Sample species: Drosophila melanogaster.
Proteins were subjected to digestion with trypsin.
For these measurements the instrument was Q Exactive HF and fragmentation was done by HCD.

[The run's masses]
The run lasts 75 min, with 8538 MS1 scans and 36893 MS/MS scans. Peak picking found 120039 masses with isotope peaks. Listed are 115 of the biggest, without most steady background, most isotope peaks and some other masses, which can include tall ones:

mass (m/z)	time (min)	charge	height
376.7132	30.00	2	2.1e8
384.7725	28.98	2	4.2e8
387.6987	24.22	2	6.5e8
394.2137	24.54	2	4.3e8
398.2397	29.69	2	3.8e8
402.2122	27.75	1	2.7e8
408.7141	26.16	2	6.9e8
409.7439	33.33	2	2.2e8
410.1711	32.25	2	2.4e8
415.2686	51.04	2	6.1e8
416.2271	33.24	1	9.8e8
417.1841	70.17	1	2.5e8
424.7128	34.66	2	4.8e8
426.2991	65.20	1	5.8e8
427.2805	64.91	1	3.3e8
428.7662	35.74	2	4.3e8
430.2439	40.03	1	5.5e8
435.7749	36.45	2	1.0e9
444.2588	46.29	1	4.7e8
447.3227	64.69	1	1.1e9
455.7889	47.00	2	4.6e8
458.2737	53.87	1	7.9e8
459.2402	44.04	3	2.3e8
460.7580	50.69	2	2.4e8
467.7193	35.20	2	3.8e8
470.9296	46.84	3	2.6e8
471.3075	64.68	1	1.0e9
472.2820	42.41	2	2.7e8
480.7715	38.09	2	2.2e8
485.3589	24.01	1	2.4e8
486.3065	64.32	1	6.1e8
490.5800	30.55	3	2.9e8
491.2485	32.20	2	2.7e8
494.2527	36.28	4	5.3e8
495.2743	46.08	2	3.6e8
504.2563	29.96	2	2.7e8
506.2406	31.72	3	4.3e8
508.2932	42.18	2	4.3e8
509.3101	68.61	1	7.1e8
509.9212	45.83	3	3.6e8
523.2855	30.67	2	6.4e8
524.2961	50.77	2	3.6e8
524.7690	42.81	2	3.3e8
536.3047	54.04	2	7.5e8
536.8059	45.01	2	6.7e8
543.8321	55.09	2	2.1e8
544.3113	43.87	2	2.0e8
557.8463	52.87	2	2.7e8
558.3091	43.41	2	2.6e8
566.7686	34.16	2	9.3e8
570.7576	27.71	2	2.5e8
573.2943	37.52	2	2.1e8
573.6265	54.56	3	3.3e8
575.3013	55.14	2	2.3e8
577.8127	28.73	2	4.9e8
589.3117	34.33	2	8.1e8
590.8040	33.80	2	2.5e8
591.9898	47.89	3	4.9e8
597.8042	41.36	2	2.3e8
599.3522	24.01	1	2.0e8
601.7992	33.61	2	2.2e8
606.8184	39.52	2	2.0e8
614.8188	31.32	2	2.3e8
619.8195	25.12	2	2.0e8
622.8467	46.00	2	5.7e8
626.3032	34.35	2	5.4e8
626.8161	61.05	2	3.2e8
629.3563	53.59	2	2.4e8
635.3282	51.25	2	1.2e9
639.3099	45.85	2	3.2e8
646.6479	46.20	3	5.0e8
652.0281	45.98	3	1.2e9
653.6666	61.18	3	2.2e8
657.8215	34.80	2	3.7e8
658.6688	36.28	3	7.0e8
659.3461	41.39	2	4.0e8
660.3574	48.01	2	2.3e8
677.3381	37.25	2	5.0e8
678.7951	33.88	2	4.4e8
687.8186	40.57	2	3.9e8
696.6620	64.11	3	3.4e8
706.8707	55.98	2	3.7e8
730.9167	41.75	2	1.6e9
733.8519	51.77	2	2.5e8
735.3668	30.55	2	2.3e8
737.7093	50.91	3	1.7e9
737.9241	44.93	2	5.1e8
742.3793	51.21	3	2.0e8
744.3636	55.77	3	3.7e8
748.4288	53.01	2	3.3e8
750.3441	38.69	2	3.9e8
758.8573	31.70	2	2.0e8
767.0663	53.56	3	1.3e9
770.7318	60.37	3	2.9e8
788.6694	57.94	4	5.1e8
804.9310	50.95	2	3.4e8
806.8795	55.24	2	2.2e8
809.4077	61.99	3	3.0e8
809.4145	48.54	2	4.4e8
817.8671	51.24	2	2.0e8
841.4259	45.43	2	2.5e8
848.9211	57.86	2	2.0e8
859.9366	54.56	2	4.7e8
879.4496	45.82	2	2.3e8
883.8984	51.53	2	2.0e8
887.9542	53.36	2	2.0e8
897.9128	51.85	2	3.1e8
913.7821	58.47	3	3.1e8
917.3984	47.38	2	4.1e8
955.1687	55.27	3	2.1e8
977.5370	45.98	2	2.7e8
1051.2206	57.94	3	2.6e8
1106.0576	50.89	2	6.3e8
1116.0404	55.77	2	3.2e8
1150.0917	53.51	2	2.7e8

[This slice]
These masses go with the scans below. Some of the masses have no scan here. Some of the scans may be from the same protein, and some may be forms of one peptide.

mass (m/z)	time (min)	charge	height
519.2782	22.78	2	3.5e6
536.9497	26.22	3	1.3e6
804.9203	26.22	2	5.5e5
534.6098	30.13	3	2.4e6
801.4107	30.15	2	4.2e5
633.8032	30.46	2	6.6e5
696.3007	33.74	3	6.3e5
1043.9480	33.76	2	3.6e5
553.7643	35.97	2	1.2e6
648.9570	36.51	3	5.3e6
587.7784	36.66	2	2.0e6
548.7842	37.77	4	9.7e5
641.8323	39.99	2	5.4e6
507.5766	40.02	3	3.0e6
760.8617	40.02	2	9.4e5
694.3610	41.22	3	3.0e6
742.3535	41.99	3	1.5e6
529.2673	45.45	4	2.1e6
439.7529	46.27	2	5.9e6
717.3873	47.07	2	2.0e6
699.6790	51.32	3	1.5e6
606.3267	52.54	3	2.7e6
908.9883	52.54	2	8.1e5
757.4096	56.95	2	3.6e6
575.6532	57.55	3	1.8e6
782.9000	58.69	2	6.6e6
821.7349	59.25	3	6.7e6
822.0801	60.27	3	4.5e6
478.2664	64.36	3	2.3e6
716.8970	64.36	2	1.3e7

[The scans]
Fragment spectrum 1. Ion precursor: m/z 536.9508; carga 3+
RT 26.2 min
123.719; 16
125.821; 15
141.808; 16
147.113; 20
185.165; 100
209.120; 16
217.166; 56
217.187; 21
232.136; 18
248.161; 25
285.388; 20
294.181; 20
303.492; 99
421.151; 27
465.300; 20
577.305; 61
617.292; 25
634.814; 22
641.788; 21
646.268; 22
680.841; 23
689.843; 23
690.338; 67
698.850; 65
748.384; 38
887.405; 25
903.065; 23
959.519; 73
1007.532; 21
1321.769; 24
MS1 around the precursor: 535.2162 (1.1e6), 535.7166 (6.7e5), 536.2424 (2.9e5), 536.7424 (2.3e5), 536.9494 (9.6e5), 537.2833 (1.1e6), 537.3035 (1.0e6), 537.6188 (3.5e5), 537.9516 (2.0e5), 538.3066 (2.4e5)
Leading candidate: LVQDGHPERDTITK
Confidence: 99%
From: Spectrin alpha chain (alpha-Spec, P13395)
Fragment ions:
y1: 147.113
a2: 185.165
y2: 248.161
y10++: 577.305
y11++: 634.814
y12-H2O++: 689.843
y12-NH3++: 690.338
y12++: 698.850
y13++: 748.384
y8: 959.519

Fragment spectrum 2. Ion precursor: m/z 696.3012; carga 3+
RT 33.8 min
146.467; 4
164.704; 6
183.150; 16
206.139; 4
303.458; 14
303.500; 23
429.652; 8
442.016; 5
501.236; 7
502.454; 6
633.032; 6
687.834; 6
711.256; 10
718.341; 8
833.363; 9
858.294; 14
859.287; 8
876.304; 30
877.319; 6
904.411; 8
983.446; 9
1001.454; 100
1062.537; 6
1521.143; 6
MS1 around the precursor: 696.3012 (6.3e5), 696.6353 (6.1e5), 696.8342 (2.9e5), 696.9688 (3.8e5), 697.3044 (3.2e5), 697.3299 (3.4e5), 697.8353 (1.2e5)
Leading candidate: DGPDQESM[Oxidation]PLPADNGESPSK
Confidence: 90%
From: Thymidylate synthase (Ts, O76511)
Fragment ions:
y10++: 501.236
b7-H2O: 711.256
y7: 718.341
y8: 833.363
b8-H2O: 858.294
b8-NH3: 859.287
b8: 876.304
y9: 904.411
y10-H2O: 983.446
y10: 1001.454

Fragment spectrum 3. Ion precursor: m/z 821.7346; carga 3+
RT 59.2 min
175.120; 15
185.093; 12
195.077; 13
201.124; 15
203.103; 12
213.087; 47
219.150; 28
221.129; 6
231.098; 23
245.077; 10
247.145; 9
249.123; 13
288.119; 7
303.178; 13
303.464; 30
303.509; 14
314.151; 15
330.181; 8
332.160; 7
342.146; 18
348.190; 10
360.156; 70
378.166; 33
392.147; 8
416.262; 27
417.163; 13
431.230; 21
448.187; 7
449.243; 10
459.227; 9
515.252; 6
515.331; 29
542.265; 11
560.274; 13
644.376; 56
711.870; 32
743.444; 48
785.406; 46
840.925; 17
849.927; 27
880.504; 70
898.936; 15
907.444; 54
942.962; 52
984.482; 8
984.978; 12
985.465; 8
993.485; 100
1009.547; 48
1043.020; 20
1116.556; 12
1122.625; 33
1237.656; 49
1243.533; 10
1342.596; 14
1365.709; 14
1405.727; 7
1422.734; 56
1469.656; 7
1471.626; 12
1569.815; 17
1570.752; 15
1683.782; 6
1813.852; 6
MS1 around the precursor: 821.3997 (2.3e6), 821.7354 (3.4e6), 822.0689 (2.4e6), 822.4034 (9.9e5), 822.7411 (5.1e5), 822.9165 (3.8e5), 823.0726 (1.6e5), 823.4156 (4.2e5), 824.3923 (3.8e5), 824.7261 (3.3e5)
Leading candidate: ETFVTADEFGQDLEHVEVLQR at M+1
Confidence: 99%
From: Spectrin alpha chain (alpha-Spec, P13395)
Fragment ions:
y1: 175.120
VT internal: 201.124
a2: 203.103
b2-H2O: 213.087
FV-CO internal: 219.150
TF-CO internal: 221.129
b2: 231.098
DE internal: 245.077
FV internal: 247.145
TF internal: 249.123
TAD internal: 288.119
y2: 303.178
TFV-H2O internal: 330.181
TFV internal: 348.190
b3-H2O: 360.156
b3: 378.166
DEF internal: 392.147
y3: 416.262
TADE internal: 417.163
FGQD internal: 448.187
TFVT internal: 449.243
b4-H2O: 459.227
y4: 515.331
b5-H2O: 560.274
y5: 644.376
y12++: 711.870
y6: 743.444
y13++: 785.406
y14-H2O++: 840.925
y14++: 849.927
y7: 880.504
y15-NH3++: 898.936
y15++: 907.444
y16++: 942.962
y17-H2O++: 984.482
y17-NH3++: 984.978
y17++: 993.485
y8: 1009.547
y18++: 1043.020
y19++: 1116.556
y9: 1122.625
y10: 1237.656
y11: 1365.709
y12-NH3: 1405.727
y12: 1422.734
y13: 1569.815

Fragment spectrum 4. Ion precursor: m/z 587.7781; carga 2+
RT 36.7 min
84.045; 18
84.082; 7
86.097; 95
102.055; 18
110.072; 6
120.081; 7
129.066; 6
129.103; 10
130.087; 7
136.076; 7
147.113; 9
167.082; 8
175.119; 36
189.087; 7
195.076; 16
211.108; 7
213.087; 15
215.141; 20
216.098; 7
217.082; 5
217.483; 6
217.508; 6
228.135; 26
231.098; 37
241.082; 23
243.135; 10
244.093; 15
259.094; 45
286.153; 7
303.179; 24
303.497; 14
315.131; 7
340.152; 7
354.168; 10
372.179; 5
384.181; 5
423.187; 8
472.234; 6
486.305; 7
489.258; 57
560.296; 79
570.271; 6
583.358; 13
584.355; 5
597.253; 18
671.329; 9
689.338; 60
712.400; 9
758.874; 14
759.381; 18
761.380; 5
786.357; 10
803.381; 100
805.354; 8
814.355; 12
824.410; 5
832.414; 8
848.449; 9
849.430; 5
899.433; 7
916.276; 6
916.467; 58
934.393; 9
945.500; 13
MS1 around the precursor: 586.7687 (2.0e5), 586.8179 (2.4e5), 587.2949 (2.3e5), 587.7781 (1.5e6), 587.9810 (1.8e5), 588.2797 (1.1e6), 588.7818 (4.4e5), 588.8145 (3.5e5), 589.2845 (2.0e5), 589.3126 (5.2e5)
Leading candidate: EELNEAWQR
Confidence: 99%
From: Spectrin alpha chain (alpha-Spec, P13395)
Fragment ions:
immonium E-H2O: 84.045
immonium L/I: 86.097
a1: 102.055
y1: 175.119
EL-CO internal: 215.141
NE-CO internal: 216.098
LN internal: 228.135
a2: 231.098
b2-H2O: 241.082
EL internal: 243.135
NE internal: 244.093
b2: 259.094
y2-NH3: 286.153
y2: 303.179
NEA internal: 315.131
b3-H2O: 354.168
b3: 372.179
y3-NH3: 472.234
y3: 489.258
y4: 560.296
b5-H2O: 597.253
y5-H2O: 671.329
y5: 689.338
y6-NH3: 786.357
y6: 803.381
y7-NH3: 899.433
y7: 916.467

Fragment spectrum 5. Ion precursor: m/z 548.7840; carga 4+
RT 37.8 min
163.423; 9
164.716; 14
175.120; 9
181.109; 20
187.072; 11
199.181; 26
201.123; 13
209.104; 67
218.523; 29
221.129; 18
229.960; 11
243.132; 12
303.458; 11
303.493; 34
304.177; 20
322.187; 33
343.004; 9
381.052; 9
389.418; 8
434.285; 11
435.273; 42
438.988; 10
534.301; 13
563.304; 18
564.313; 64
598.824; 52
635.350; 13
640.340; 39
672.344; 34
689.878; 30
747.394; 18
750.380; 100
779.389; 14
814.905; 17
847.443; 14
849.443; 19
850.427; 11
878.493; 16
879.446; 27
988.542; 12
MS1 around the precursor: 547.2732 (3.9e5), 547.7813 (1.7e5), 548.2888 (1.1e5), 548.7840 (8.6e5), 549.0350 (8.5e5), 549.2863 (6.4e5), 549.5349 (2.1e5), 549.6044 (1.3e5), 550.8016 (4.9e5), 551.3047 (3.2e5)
Leading candidate: HALLEADVM[Oxidation]AHQDRIESIK
Confidence: 99%
From: Spectrin alpha chain (alpha-Spec, P13395)
Fragment ions:
a2: 181.109
AD internal: 187.072
SI internal: 201.123
b2: 209.104
LE internal: 243.132
b3-H2O: 304.177
b3: 322.187
b4: 435.273
y9++: 563.304
b5: 564.313
y10++: 598.824
b6: 635.350
y11-CH4SO++: 640.340
y11++: 672.344
y13-CH4SO++: 747.394
b7: 750.380
y13++: 779.389
y14++: 814.905
b8: 849.443
b15-NH3++: 850.427
y8: 988.542

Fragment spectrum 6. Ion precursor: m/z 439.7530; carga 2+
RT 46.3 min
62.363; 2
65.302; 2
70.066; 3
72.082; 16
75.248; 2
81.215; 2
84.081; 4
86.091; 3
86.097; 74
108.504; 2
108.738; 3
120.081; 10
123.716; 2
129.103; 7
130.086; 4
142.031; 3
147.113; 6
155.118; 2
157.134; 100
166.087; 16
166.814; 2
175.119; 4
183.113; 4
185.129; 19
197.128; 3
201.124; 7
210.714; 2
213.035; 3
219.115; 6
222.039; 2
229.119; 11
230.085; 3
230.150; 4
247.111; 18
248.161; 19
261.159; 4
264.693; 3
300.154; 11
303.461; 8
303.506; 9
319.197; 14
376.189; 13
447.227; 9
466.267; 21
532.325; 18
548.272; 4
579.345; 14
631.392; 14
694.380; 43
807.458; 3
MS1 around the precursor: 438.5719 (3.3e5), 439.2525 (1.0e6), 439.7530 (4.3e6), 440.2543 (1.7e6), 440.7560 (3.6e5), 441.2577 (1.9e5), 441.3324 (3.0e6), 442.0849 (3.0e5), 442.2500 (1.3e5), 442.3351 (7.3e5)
Leading candidate: ALDIFATK
Confidence: 99%
From: Spectrin alpha chain (alpha-Spec, P13395)
Fragment ions:
immonium K-NH3: 84.081
immonium L/I: 86.097
immonium F: 120.081
y1-H2O: 129.103
y1-NH3: 130.086
y1: 147.113
a2: 157.134
b2: 185.129
LD-CO internal: 201.124
LD internal: 229.119
y2-H2O: 230.150
y2: 248.161
IF internal: 261.159
b3: 300.154
y3: 319.197
DIF internal: 376.189
DIFA internal: 447.227
y4: 466.267
y5: 579.345
y6: 694.380
y7: 807.458

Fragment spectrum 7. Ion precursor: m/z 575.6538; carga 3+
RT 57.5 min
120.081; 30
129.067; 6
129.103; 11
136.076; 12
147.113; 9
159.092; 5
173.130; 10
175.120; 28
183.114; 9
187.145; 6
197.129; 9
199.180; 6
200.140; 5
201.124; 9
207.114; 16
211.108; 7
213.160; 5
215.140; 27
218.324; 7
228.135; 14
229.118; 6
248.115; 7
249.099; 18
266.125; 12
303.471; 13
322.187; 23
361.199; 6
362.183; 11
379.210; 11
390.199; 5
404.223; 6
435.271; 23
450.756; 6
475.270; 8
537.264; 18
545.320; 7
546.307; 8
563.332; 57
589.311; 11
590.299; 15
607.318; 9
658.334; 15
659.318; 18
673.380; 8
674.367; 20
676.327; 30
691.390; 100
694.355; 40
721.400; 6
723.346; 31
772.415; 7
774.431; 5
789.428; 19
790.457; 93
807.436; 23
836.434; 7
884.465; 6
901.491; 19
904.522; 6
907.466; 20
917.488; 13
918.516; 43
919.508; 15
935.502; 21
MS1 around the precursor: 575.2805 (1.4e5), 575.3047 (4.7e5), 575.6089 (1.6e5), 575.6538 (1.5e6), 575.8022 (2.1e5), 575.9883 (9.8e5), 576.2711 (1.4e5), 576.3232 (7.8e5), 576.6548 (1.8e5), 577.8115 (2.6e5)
Leading candidate: QHLLDSLQVQQLFR
Confidence: 99%
From: Spectrin alpha chain (alpha-Spec, P13395)
Fragment ions:
immonium F: 120.081
SL-CO internal: 173.130
y1: 175.120
SL-H2O internal: 183.114
QV-CO internal: 200.140
SL internal: 201.124
QV internal: 228.135
LD internal: 229.118
b2-H2O: 248.115
b2-NH3: 249.099
b2: 266.125
y2: 322.187
b3-H2O: 361.199
b3-NH3: 362.183
b3: 379.210
b7++: 404.223
y3: 435.271
b4-NH3: 475.270
y4-H2O: 545.320
y4-NH3: 546.307
y4: 563.332
b5-H2O: 589.311
b5-NH3: 590.299
b5: 607.318
y5-NH3: 674.367
y5: 691.390
b6: 694.355
b7-H2O: 789.428
y6: 790.457
b7: 807.436
y7-NH3: 901.491
b8-H2O: 917.488
y7: 918.516
b8: 935.502

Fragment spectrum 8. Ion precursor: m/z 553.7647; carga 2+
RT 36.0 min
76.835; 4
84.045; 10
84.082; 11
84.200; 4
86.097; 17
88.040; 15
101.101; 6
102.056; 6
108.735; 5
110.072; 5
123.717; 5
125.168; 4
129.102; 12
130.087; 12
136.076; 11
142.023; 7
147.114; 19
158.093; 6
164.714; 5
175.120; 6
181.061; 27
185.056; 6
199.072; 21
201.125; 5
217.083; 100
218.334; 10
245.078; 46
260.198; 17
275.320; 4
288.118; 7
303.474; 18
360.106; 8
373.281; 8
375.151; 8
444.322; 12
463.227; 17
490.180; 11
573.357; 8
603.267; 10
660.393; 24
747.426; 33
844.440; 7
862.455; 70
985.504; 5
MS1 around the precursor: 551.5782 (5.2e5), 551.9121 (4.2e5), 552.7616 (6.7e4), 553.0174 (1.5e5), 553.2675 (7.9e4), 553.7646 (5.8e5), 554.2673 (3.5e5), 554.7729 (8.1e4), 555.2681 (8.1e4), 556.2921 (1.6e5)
Leading candidate: DEDSSEALLK
Confidence: 99%
From: Spectrin alpha chain (alpha-Spec, P13395)
Fragment ions:
immonium E-H2O: 84.045
immonium K-NH3: 84.082
immonium L/I: 86.097
a1: 88.040
immonium E: 102.056
y1-H2O: 129.102
y1-NH3: 130.087
y1: 147.114
a2: 217.083
b2: 245.078
y2: 260.198
SEA internal: 288.118
b3: 360.106
y3: 373.281
SSEA internal: 375.151
y4: 444.322
y5: 573.357
y6: 660.393
y7: 747.426
y8-H2O: 844.440
y8: 862.455

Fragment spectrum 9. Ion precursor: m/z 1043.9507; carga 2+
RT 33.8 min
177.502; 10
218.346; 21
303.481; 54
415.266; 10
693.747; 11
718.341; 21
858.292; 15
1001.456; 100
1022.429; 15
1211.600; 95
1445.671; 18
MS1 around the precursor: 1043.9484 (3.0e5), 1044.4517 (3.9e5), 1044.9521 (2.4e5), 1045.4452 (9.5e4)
Leading candidate: DGPDQESM[Oxidation]PLPADNGESPSK
Confidence: 60%
From: Thymidylate synthase (Ts, O76511), if the peptide is right
Fragment ions:
y7: 718.341
b8-H2O: 858.292
y10: 1001.456
y12: 1211.600
y14: 1445.671

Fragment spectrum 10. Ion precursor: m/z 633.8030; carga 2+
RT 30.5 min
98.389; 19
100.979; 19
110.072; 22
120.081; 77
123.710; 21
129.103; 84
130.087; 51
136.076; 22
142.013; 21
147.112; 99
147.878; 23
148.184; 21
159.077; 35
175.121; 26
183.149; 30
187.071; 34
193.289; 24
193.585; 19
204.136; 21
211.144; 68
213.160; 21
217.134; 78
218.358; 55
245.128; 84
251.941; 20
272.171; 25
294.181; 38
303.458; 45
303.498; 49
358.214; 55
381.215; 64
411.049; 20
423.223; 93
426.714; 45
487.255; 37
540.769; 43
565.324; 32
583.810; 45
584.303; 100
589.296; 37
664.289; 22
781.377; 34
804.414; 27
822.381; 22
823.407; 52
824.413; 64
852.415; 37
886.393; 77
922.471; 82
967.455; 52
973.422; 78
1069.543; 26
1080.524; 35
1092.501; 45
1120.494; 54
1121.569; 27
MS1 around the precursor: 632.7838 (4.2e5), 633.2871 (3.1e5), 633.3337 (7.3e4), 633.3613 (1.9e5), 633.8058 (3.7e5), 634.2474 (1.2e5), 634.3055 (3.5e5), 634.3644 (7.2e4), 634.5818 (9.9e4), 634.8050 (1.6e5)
Leading candidate: GEIDAREDSFK
Confidence: 99%
From: Spectrin alpha chain (alpha-Spec, P13395)
Fragment ions:
immonium F: 120.081
y1-H2O: 129.103
y1-NH3: 130.087
y1: 147.112
a2: 159.077
b2: 187.071
y2: 294.181
y3: 381.215
y7++: 426.714
y9++: 540.769
y6: 781.377
y7: 852.415
b8: 886.393
y8: 967.455
b9: 973.422
y9: 1080.524
a10: 1092.501
b10: 1120.494

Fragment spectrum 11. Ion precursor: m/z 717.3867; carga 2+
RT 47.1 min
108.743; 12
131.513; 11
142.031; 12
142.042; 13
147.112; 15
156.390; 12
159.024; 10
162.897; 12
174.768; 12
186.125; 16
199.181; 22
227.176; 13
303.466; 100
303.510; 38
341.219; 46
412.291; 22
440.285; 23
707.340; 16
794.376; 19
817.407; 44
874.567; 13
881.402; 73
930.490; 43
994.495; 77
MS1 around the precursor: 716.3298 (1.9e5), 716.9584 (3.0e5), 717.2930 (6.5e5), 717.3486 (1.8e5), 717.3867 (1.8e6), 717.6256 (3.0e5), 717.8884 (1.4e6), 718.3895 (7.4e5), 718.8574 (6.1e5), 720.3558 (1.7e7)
Leading candidate: LLNVISSGENM[Oxidation]LK
Confidence: 99%
From: Spectrin alpha chain (alpha-Spec, P13395)
Fragment ions:
y1: 147.112
a2: 199.181
b2: 227.176
b3: 341.219
a4: 412.291
b4: 440.285
y6: 707.340
y7: 794.376
y8-CH4SO: 817.407
y8: 881.402
y9-CH4SO: 930.490
y9: 994.495

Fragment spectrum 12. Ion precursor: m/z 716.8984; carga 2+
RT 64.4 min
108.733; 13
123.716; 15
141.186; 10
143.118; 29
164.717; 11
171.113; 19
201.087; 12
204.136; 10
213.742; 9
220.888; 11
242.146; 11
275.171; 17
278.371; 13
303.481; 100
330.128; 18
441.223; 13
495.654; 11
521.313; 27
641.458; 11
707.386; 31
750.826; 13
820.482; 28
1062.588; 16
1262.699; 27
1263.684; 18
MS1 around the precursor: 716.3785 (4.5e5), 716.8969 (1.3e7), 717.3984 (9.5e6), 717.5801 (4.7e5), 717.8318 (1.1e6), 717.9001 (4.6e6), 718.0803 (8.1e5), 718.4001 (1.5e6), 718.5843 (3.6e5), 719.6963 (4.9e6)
Leading candidate: AVAEELLWFVAGK
Confidence: 99%
From: Thymidylate synthase (Ts, O76511)
Fragment ions:
a2: 143.118
b2: 171.113
AE internal: 201.087
y2: 204.136
b3: 242.146
y3: 275.171
AEE internal: 330.128
y5: 521.313
y6: 707.386
y7: 820.482
y9: 1062.588
y11: 1262.699

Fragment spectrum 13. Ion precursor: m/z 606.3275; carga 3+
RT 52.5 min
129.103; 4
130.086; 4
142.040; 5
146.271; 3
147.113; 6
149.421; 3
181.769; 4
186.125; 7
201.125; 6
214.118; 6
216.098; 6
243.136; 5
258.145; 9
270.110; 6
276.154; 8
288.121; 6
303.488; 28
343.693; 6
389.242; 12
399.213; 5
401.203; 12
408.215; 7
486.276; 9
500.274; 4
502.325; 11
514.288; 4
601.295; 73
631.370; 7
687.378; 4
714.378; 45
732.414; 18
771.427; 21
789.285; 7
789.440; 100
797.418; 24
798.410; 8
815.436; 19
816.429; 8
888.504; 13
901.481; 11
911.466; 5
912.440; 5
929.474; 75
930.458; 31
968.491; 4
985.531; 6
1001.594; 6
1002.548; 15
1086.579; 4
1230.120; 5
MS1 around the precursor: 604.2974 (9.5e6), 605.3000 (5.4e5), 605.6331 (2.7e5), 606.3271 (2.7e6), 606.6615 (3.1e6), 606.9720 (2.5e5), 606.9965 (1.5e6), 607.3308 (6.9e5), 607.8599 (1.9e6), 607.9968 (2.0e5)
Leading candidate: SRIEDITNVGTELIEK
Confidence: 99%
From: Spectrin alpha chain (alpha-Spec, P13395)
Fragment ions:
y1-H2O: 129.103
y1-NH3: 130.086
y1: 147.113
NV-CO internal: 186.125
NV internal: 214.118
TN internal: 216.098
IE internal: 243.136
y2-H2O: 258.145
GTE-H2O internal: 270.110
y2: 276.154
GTE internal: 288.121
y3: 389.242
b7-H2O++: 399.213
GTEL internal: 401.203
b7++: 408.215
b4: 486.276
y4: 502.325
b5: 601.295
y5: 631.370
b6: 714.378
y6: 732.414
b14++: 771.427
y7: 789.440
b7-H2O: 797.418
b7-NH3: 798.410
b7: 815.436
y8: 888.504
a8: 901.481
b8-H2O: 911.466
b8-NH3: 912.440
b8: 929.474
y9-NH3: 985.531
y9: 1002.548
y10-NH3: 1086.579

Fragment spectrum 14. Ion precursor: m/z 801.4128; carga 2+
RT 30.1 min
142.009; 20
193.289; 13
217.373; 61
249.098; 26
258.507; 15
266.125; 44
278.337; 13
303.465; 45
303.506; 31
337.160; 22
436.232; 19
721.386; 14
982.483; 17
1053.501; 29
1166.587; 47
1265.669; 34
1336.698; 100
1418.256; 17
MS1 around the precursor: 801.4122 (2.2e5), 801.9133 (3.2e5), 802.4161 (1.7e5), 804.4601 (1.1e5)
Leading candidate: HQAVLAEINNHEAR
Confidence: 90%
From: Spectrin alpha chain (alpha-Spec, P13395)
Fragment ions:
b2-NH3: 249.098
b2: 266.125
b3: 337.160
b4: 436.232
y8: 982.483
y9: 1053.501
y10: 1166.587
y11: 1265.669
y12: 1336.698

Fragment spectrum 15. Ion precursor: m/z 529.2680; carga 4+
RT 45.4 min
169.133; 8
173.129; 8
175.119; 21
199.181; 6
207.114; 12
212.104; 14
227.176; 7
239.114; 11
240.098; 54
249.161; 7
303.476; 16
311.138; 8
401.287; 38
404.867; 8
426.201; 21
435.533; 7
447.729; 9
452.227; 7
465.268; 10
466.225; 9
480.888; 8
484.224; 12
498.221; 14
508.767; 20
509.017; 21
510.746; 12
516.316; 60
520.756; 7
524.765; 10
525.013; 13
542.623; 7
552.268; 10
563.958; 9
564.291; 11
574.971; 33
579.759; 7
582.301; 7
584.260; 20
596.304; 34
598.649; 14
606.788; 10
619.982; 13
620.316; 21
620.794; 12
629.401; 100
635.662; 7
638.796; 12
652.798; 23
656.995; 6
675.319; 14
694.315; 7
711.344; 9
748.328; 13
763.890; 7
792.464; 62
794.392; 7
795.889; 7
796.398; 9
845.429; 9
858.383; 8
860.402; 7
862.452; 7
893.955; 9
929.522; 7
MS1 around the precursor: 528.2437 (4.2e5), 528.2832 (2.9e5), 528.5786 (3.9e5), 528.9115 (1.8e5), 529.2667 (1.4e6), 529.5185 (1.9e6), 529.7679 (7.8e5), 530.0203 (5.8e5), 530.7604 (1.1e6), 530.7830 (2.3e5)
Leading candidate: QQAPVNRDEM[Oxidation]HYLDLLR
Confidence: 99%
From: Thymidylate synthase (Ts, O76511)
Fragment ions:
y1: 175.119
LL-CO internal: 199.181
LL internal: 227.176
b2-H2O: 239.114
b2-NH3: 240.098
b3-NH3: 311.138
y3: 401.287
y7++: 465.268
b9-H2O++: 510.746
y4: 516.316
precursor-H2O++++: 524.765
precursor-NH3++++: 525.013
y13+++: 563.958
y13+++ iso1: 564.291
PVNRD internal: 582.301
b10-H2O++: 584.260
y14+++: 596.304
y15+++: 619.982
b6-H2O: 620.316
y5: 629.401
b11-H2O++: 652.798
PVNRDE internal: 711.344
y12-CH4SO++: 763.890
y6: 792.464
y12++: 795.889
y12++ iso1: 796.398
y13++: 845.429
y14++: 893.955
y7: 929.522

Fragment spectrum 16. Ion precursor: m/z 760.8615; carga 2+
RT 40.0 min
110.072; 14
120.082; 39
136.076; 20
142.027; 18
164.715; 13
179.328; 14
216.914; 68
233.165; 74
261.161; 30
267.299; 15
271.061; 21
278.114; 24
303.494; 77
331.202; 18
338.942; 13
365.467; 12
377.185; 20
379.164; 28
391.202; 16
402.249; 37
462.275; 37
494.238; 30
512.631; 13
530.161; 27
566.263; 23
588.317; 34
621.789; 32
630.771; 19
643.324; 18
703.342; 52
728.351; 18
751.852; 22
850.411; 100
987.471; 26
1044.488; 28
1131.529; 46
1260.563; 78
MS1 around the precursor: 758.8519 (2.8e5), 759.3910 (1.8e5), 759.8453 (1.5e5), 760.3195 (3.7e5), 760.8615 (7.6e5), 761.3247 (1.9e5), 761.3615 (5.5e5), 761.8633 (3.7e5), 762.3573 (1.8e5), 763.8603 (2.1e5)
Leading candidate: FIESGHFDADNIR
Confidence: 99%
From: Spectrin alpha chain (alpha-Spec, P13395)
Fragment ions:
immonium H: 110.072
immonium F: 120.082
a2: 233.165
b2: 261.161
y3: 402.249
y8++: 494.238
y10++: 566.263
y5: 588.317
y11-H2O++: 621.789
y6: 703.342
precursor-H2O++: 751.852
y7: 850.411
y8: 987.471
y9: 1044.488
y10: 1131.529
y11: 1260.563

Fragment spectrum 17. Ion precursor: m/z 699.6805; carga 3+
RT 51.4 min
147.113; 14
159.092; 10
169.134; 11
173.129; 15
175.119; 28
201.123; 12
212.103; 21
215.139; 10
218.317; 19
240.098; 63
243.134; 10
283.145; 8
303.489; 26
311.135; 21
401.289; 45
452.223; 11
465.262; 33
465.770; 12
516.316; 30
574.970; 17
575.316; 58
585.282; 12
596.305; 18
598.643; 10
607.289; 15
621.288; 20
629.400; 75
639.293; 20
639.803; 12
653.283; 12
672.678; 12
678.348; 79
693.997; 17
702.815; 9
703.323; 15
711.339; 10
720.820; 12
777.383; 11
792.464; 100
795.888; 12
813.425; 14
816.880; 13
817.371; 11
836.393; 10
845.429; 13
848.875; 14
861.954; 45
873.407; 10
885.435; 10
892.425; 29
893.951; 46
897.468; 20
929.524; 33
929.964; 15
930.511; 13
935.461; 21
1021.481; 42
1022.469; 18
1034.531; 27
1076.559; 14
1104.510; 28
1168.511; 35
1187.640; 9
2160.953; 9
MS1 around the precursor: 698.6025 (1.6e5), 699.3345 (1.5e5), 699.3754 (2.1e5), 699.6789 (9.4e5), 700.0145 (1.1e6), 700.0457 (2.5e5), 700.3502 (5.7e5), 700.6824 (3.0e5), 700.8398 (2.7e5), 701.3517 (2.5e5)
Relative to scan 15, the neutral mass is about 17.02 Da lighter. Recurring here: scan 15's y5, y6, y7, y7++, y12++, y13++, y14++ and y14+++.
Leading candidate: [Gln->pyro-Glu]-QQAPVNRDEM[Oxidation]HYLDLLR
Confidence: 99%
From: Thymidylate synthase (Ts, O76511)
Fragment ions:
y1: 175.119
a2: 212.103
b2: 240.098
a3: 283.145
b3: 311.135
y3: 401.289
y7++: 465.262
y4: 516.316
y14+++: 596.305
y5: 629.400
b11++: 653.283
precursor-CH4SO+++: 678.348
precursor-NH3+++: 693.997
PVNRDE internal: 711.339
y6: 792.464
y12++: 795.888
y13-CH4SO++: 813.425
y13++: 845.429
b14++: 848.875
y14-CH4SO++: 861.954
y14-NH3++: 885.435
b8: 892.425
y14++: 893.951
y7: 929.524
b9: 1021.481
y8: 1076.559
b10-CH4SO: 1104.510
b10: 1168.511

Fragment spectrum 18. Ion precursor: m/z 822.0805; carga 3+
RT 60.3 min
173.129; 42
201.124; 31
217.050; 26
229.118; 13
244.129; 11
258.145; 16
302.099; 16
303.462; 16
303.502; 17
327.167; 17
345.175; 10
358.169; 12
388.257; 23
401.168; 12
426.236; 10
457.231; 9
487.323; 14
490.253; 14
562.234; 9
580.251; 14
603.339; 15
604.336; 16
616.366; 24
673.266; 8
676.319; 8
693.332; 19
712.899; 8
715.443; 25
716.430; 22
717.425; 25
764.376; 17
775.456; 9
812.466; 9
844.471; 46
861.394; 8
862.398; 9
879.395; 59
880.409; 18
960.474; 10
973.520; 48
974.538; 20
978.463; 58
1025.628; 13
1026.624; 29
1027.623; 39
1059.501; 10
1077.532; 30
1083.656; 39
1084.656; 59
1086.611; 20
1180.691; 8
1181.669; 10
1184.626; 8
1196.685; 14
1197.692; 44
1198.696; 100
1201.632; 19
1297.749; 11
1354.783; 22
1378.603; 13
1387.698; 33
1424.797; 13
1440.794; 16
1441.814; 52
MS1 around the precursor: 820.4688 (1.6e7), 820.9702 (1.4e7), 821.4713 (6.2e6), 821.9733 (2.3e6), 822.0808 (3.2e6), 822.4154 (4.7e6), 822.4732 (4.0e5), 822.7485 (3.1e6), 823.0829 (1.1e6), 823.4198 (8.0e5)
Leading candidate: ENHAQIADVVGEDLEEVEVLQK
Confidence: 99%
From: Spectrin alpha chain (alpha-Spec, P13395)
Fragment ions:
y2-NH3: 258.145
GED internal: 302.099
y3: 388.257
VGED internal: 401.168
EVEV internal: 457.231
y4: 487.323
b5-H2O: 562.234
b5: 580.251
y5: 616.366
b6: 693.332
y6: 715.443
b7: 764.376
y7: 844.471
b8-H2O: 861.394
b8: 879.395
y8: 973.520
b9: 978.463
b10: 1077.532
y9: 1086.611
y10: 1201.632
y12: 1387.698

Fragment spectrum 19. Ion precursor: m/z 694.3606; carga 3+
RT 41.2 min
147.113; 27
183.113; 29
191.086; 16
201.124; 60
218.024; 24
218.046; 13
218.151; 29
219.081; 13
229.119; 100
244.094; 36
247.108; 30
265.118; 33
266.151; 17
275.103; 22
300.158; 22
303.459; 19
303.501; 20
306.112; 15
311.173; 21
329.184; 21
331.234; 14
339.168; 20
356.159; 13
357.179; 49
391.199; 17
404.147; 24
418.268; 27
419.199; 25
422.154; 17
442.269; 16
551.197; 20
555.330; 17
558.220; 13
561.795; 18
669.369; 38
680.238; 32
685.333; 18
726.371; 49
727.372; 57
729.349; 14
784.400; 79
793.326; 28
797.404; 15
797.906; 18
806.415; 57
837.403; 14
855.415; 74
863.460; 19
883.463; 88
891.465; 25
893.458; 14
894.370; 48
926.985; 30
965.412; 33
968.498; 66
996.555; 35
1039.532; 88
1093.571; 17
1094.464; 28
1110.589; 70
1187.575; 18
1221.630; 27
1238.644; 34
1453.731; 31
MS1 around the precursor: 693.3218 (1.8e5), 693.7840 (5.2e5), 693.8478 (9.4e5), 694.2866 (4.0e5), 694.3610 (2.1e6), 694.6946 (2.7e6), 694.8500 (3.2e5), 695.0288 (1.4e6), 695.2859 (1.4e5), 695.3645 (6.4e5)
Leading candidate: IDAGLSASQQNLVDNHSIAK
Confidence: 99%
From: Spectrin alpha chain (alpha-Spec, P13395)
Fragment ions:
y1: 147.113
a2: 201.124
y2: 218.151
b2: 229.119
DAG internal: 244.094
b3: 300.158
a4: 329.184
y3: 331.234
b4-H2O: 339.168
b4: 357.179
y4: 418.268
y5: 555.330
y6: 669.369
y13++: 727.372
y7: 784.400
y15-H2O++: 797.404
y15-NH3++: 797.906
y15++: 806.415
y8: 883.463
y17++: 891.465
y18++: 926.985
y9: 996.555
y10-NH3: 1093.571
y10: 1110.589
y11-NH3: 1221.630
y11: 1238.644
y13: 1453.731
Looks chimeric with: LSM[Oxidation]ALESESYIK [z=2] - b4 419.199, y6 726.371, y7 855.415, y8 968.498, y9 1039.532

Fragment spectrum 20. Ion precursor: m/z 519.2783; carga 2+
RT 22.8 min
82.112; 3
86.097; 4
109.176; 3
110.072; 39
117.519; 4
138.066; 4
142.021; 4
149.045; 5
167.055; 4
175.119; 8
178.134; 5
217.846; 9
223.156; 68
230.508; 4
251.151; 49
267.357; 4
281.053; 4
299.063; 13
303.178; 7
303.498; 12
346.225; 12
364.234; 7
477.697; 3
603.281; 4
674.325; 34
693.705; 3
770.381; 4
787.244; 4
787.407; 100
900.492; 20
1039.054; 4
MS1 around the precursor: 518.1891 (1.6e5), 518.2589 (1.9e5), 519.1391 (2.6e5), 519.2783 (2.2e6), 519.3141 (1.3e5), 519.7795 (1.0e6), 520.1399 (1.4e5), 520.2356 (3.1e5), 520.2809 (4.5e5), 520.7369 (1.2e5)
Leading candidate: HIIANGEQR
Confidence: 99%
From: Thymidylate synthase (Ts, O76511)
Fragment ions:
immonium L/I: 86.097
immonium H: 110.072
y1: 175.119
a2: 223.156
b2: 251.151
y2: 303.178
b3-H2O: 346.225
b3: 364.234
y5: 603.281
y6: 674.325
y7-NH3: 770.381
y7: 787.407
y8: 900.492

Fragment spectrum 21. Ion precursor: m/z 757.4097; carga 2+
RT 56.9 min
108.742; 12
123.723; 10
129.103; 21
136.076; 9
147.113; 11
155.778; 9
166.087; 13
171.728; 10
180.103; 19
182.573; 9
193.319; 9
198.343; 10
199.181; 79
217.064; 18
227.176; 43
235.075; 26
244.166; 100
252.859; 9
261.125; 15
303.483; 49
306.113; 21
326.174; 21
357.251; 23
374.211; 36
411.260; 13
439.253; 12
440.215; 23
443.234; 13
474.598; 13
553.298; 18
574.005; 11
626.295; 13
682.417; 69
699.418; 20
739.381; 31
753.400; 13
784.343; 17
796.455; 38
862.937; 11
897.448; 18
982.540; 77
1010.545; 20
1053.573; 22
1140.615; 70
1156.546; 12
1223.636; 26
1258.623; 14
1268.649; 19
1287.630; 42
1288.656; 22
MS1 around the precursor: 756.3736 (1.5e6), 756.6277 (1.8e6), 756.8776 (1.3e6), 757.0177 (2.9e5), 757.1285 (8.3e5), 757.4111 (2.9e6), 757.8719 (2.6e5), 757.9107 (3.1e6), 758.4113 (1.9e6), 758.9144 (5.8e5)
Leading candidate: IIM[Oxidation]SAWNPLDIPK
Confidence: 99%
From: Thymidylate synthase (Ts, O76511)
Fragment ions:
y1-H2O: 129.103
y1: 147.113
a2: 199.181
M[Oxidation]S-H2O internal: 217.064
b2: 227.176
M[Oxidation]S internal: 235.075
y2: 244.166
M[Oxidation]SA internal: 306.113
PLD internal: 326.174
y3: 357.251
b3: 374.211
PLDI internal: 439.253
NPLD internal: 440.215
b4-H2O: 443.234
y6: 682.417
y7: 796.455
y8: 982.540
y9: 1053.573
y10: 1140.615
y11: 1287.630

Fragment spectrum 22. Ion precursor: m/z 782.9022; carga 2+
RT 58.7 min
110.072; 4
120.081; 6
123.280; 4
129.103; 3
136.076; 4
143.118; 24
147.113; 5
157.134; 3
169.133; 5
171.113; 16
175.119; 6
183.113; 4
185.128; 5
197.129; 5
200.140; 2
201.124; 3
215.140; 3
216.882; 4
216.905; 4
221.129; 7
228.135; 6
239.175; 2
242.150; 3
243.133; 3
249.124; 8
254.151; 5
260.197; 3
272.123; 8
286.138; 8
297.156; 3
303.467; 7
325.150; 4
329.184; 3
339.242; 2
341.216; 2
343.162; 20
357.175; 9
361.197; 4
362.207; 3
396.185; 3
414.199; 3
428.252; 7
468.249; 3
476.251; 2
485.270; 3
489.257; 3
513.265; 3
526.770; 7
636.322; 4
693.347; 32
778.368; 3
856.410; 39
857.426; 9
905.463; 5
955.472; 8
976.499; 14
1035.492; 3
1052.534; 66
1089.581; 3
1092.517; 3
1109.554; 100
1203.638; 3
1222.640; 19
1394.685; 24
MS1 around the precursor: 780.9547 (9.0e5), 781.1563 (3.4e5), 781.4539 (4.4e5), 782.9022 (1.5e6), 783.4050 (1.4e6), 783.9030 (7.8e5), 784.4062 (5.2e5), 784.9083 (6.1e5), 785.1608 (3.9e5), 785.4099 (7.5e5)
Leading candidate: AVGDLGPVYGFQWR
Confidence: 99%
From: Thymidylate synthase (Ts, O76511)
Fragment ions:
immonium F: 120.081
immonium Y: 136.076
a2: 143.118
PV-CO internal: 169.133
b2: 171.113
y1: 175.119
PV internal: 197.129
a3: 200.140
b3: 228.135
GPV internal: 254.151
VGD internal: 272.123
GDL internal: 286.138
b4-H2O: 325.150
b4: 343.162
y2: 361.197
a6: 485.270
y3: 489.257
b6: 513.265
y8++: 526.770
y4: 636.322
y5: 693.347
y6: 856.410
y7: 955.472
y8: 1052.534
y9-NH3: 1092.517
y9: 1109.554
y10: 1222.640
y12: 1394.685

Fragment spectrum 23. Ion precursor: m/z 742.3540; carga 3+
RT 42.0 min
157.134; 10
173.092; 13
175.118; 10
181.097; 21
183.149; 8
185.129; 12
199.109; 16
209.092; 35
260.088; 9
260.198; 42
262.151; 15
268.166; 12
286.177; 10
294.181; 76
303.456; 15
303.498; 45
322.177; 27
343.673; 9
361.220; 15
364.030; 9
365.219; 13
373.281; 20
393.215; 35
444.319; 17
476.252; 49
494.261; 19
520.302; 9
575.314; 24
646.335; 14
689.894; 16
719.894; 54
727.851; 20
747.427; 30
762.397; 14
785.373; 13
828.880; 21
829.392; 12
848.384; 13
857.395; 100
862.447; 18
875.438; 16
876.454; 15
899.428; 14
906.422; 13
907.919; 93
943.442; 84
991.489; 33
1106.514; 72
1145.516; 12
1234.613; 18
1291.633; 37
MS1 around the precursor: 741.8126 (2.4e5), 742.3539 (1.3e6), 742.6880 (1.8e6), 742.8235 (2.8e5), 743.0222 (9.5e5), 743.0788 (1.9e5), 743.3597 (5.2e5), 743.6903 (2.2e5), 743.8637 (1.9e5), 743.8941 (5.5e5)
Compared with scan 8, the neutral mass is about 1118.53 Da heavier. Shared peaks include scan 8's y2, y3, y4, y7 and y8.
Leading candidate: EPIATGSDYGKDEDSSEALLK
Confidence: 99%
From: Spectrin alpha chain (alpha-Spec, P13395)
Fragment ions:
IA-CO internal: 157.134
AT internal: 173.092
IA internal: 185.129
a2: 199.109
b2-H2O: 209.092
GSD internal: 260.088
y2: 260.198
IAT-H2O internal: 268.166
IAT internal: 286.177
b3-H2O: 322.177
y3: 373.281
b4-H2O: 393.215
y4: 444.319
b5-H2O: 494.261
y12++: 646.335
y13++: 727.851
y7: 747.427
y14++: 785.373
y15++: 828.880
y16-H2O++: 848.384
y16++: 857.395
y8: 862.447
y17++: 907.919
y18++: 943.442
y9: 991.489
y10: 1106.514
y11: 1234.613
y12: 1291.633

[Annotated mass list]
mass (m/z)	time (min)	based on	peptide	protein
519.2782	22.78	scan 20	HIIANGEQR	Ts
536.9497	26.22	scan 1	LVQDGHPERDTITK	alpha-Spec
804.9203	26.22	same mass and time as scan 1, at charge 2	LVQDGHPERDTITK	alpha-Spec
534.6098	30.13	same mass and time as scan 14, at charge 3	HQAVLAEINNHEAR	alpha-Spec
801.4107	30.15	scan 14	HQAVLAEINNHEAR	alpha-Spec
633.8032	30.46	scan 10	GEIDAREDSFK	alpha-Spec
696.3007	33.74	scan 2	DGPDQESM[Oxidation]PLPADNGESPSK	Ts
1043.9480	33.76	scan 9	DGPDQESM[Oxidation]PLPADNGESPSK (uncertain)	Ts, if the peptide is right
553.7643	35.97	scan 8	DEDSSEALLK	alpha-Spec
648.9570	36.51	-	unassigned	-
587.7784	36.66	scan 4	EELNEAWQR	alpha-Spec
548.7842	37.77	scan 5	HALLEADVM[Oxidation]AHQDRIESIK	alpha-Spec
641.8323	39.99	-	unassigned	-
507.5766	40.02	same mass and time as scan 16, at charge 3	FIESGHFDADNIR	alpha-Spec
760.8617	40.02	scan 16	FIESGHFDADNIR	alpha-Spec
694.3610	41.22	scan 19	IDAGLSASQQNLVDNHSIAK	alpha-Spec
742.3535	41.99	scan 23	EPIATGSDYGKDEDSSEALLK	alpha-Spec
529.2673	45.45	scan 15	QQAPVNRDEM[Oxidation]HYLDLLR	Ts
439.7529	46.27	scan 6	ALDIFATK	alpha-Spec
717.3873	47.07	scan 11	LLNVISSGENM[Oxidation]LK	alpha-Spec
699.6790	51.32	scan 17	[Gln->pyro-Glu]-QQAPVNRDEM[Oxidation]HYLDLLR	Ts
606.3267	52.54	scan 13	SRIEDITNVGTELIEK	alpha-Spec
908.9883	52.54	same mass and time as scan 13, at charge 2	SRIEDITNVGTELIEK	alpha-Spec
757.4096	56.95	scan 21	IIM[Oxidation]SAWNPLDIPK	Ts
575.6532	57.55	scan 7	QHLLDSLQVQQLFR	alpha-Spec
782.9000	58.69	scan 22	AVGDLGPVYGFQWR	Ts
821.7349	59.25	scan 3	ETFVTADEFGQDLEHVEVLQR at M+1	alpha-Spec
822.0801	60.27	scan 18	ENHAQIADVVGEDLEEVEVLQK	alpha-Spec
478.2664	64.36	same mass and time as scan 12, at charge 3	AVAEELLWFVAGK	Ts
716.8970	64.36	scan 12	AVAEELLWFVAGK	Ts

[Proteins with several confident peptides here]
- Scans 1, 3, 4, 5, 6, 7, 8, 10, 11, 13, 14, 16, 18, 19 and 23: 15 peptides of Spectrin alpha chain (alpha-Spec, P13395). These scans cover residues 172-192, 218-231, 234-242, 411-421, 528-535, 629-644, 723-741, 747-759, 781-794, 829-855, 913-933, 1027-1046 and 1093-1114 of its 2415 residues.
- Scans 2, 12, 15, 17, 20, 21 and 22: 6 peptides of Thymidylate synthase (Ts, O76511). These scans cover residues 8-53, 89-101, 133-146 and 183-195 of its 321 residues. Scan 9 may belong here too.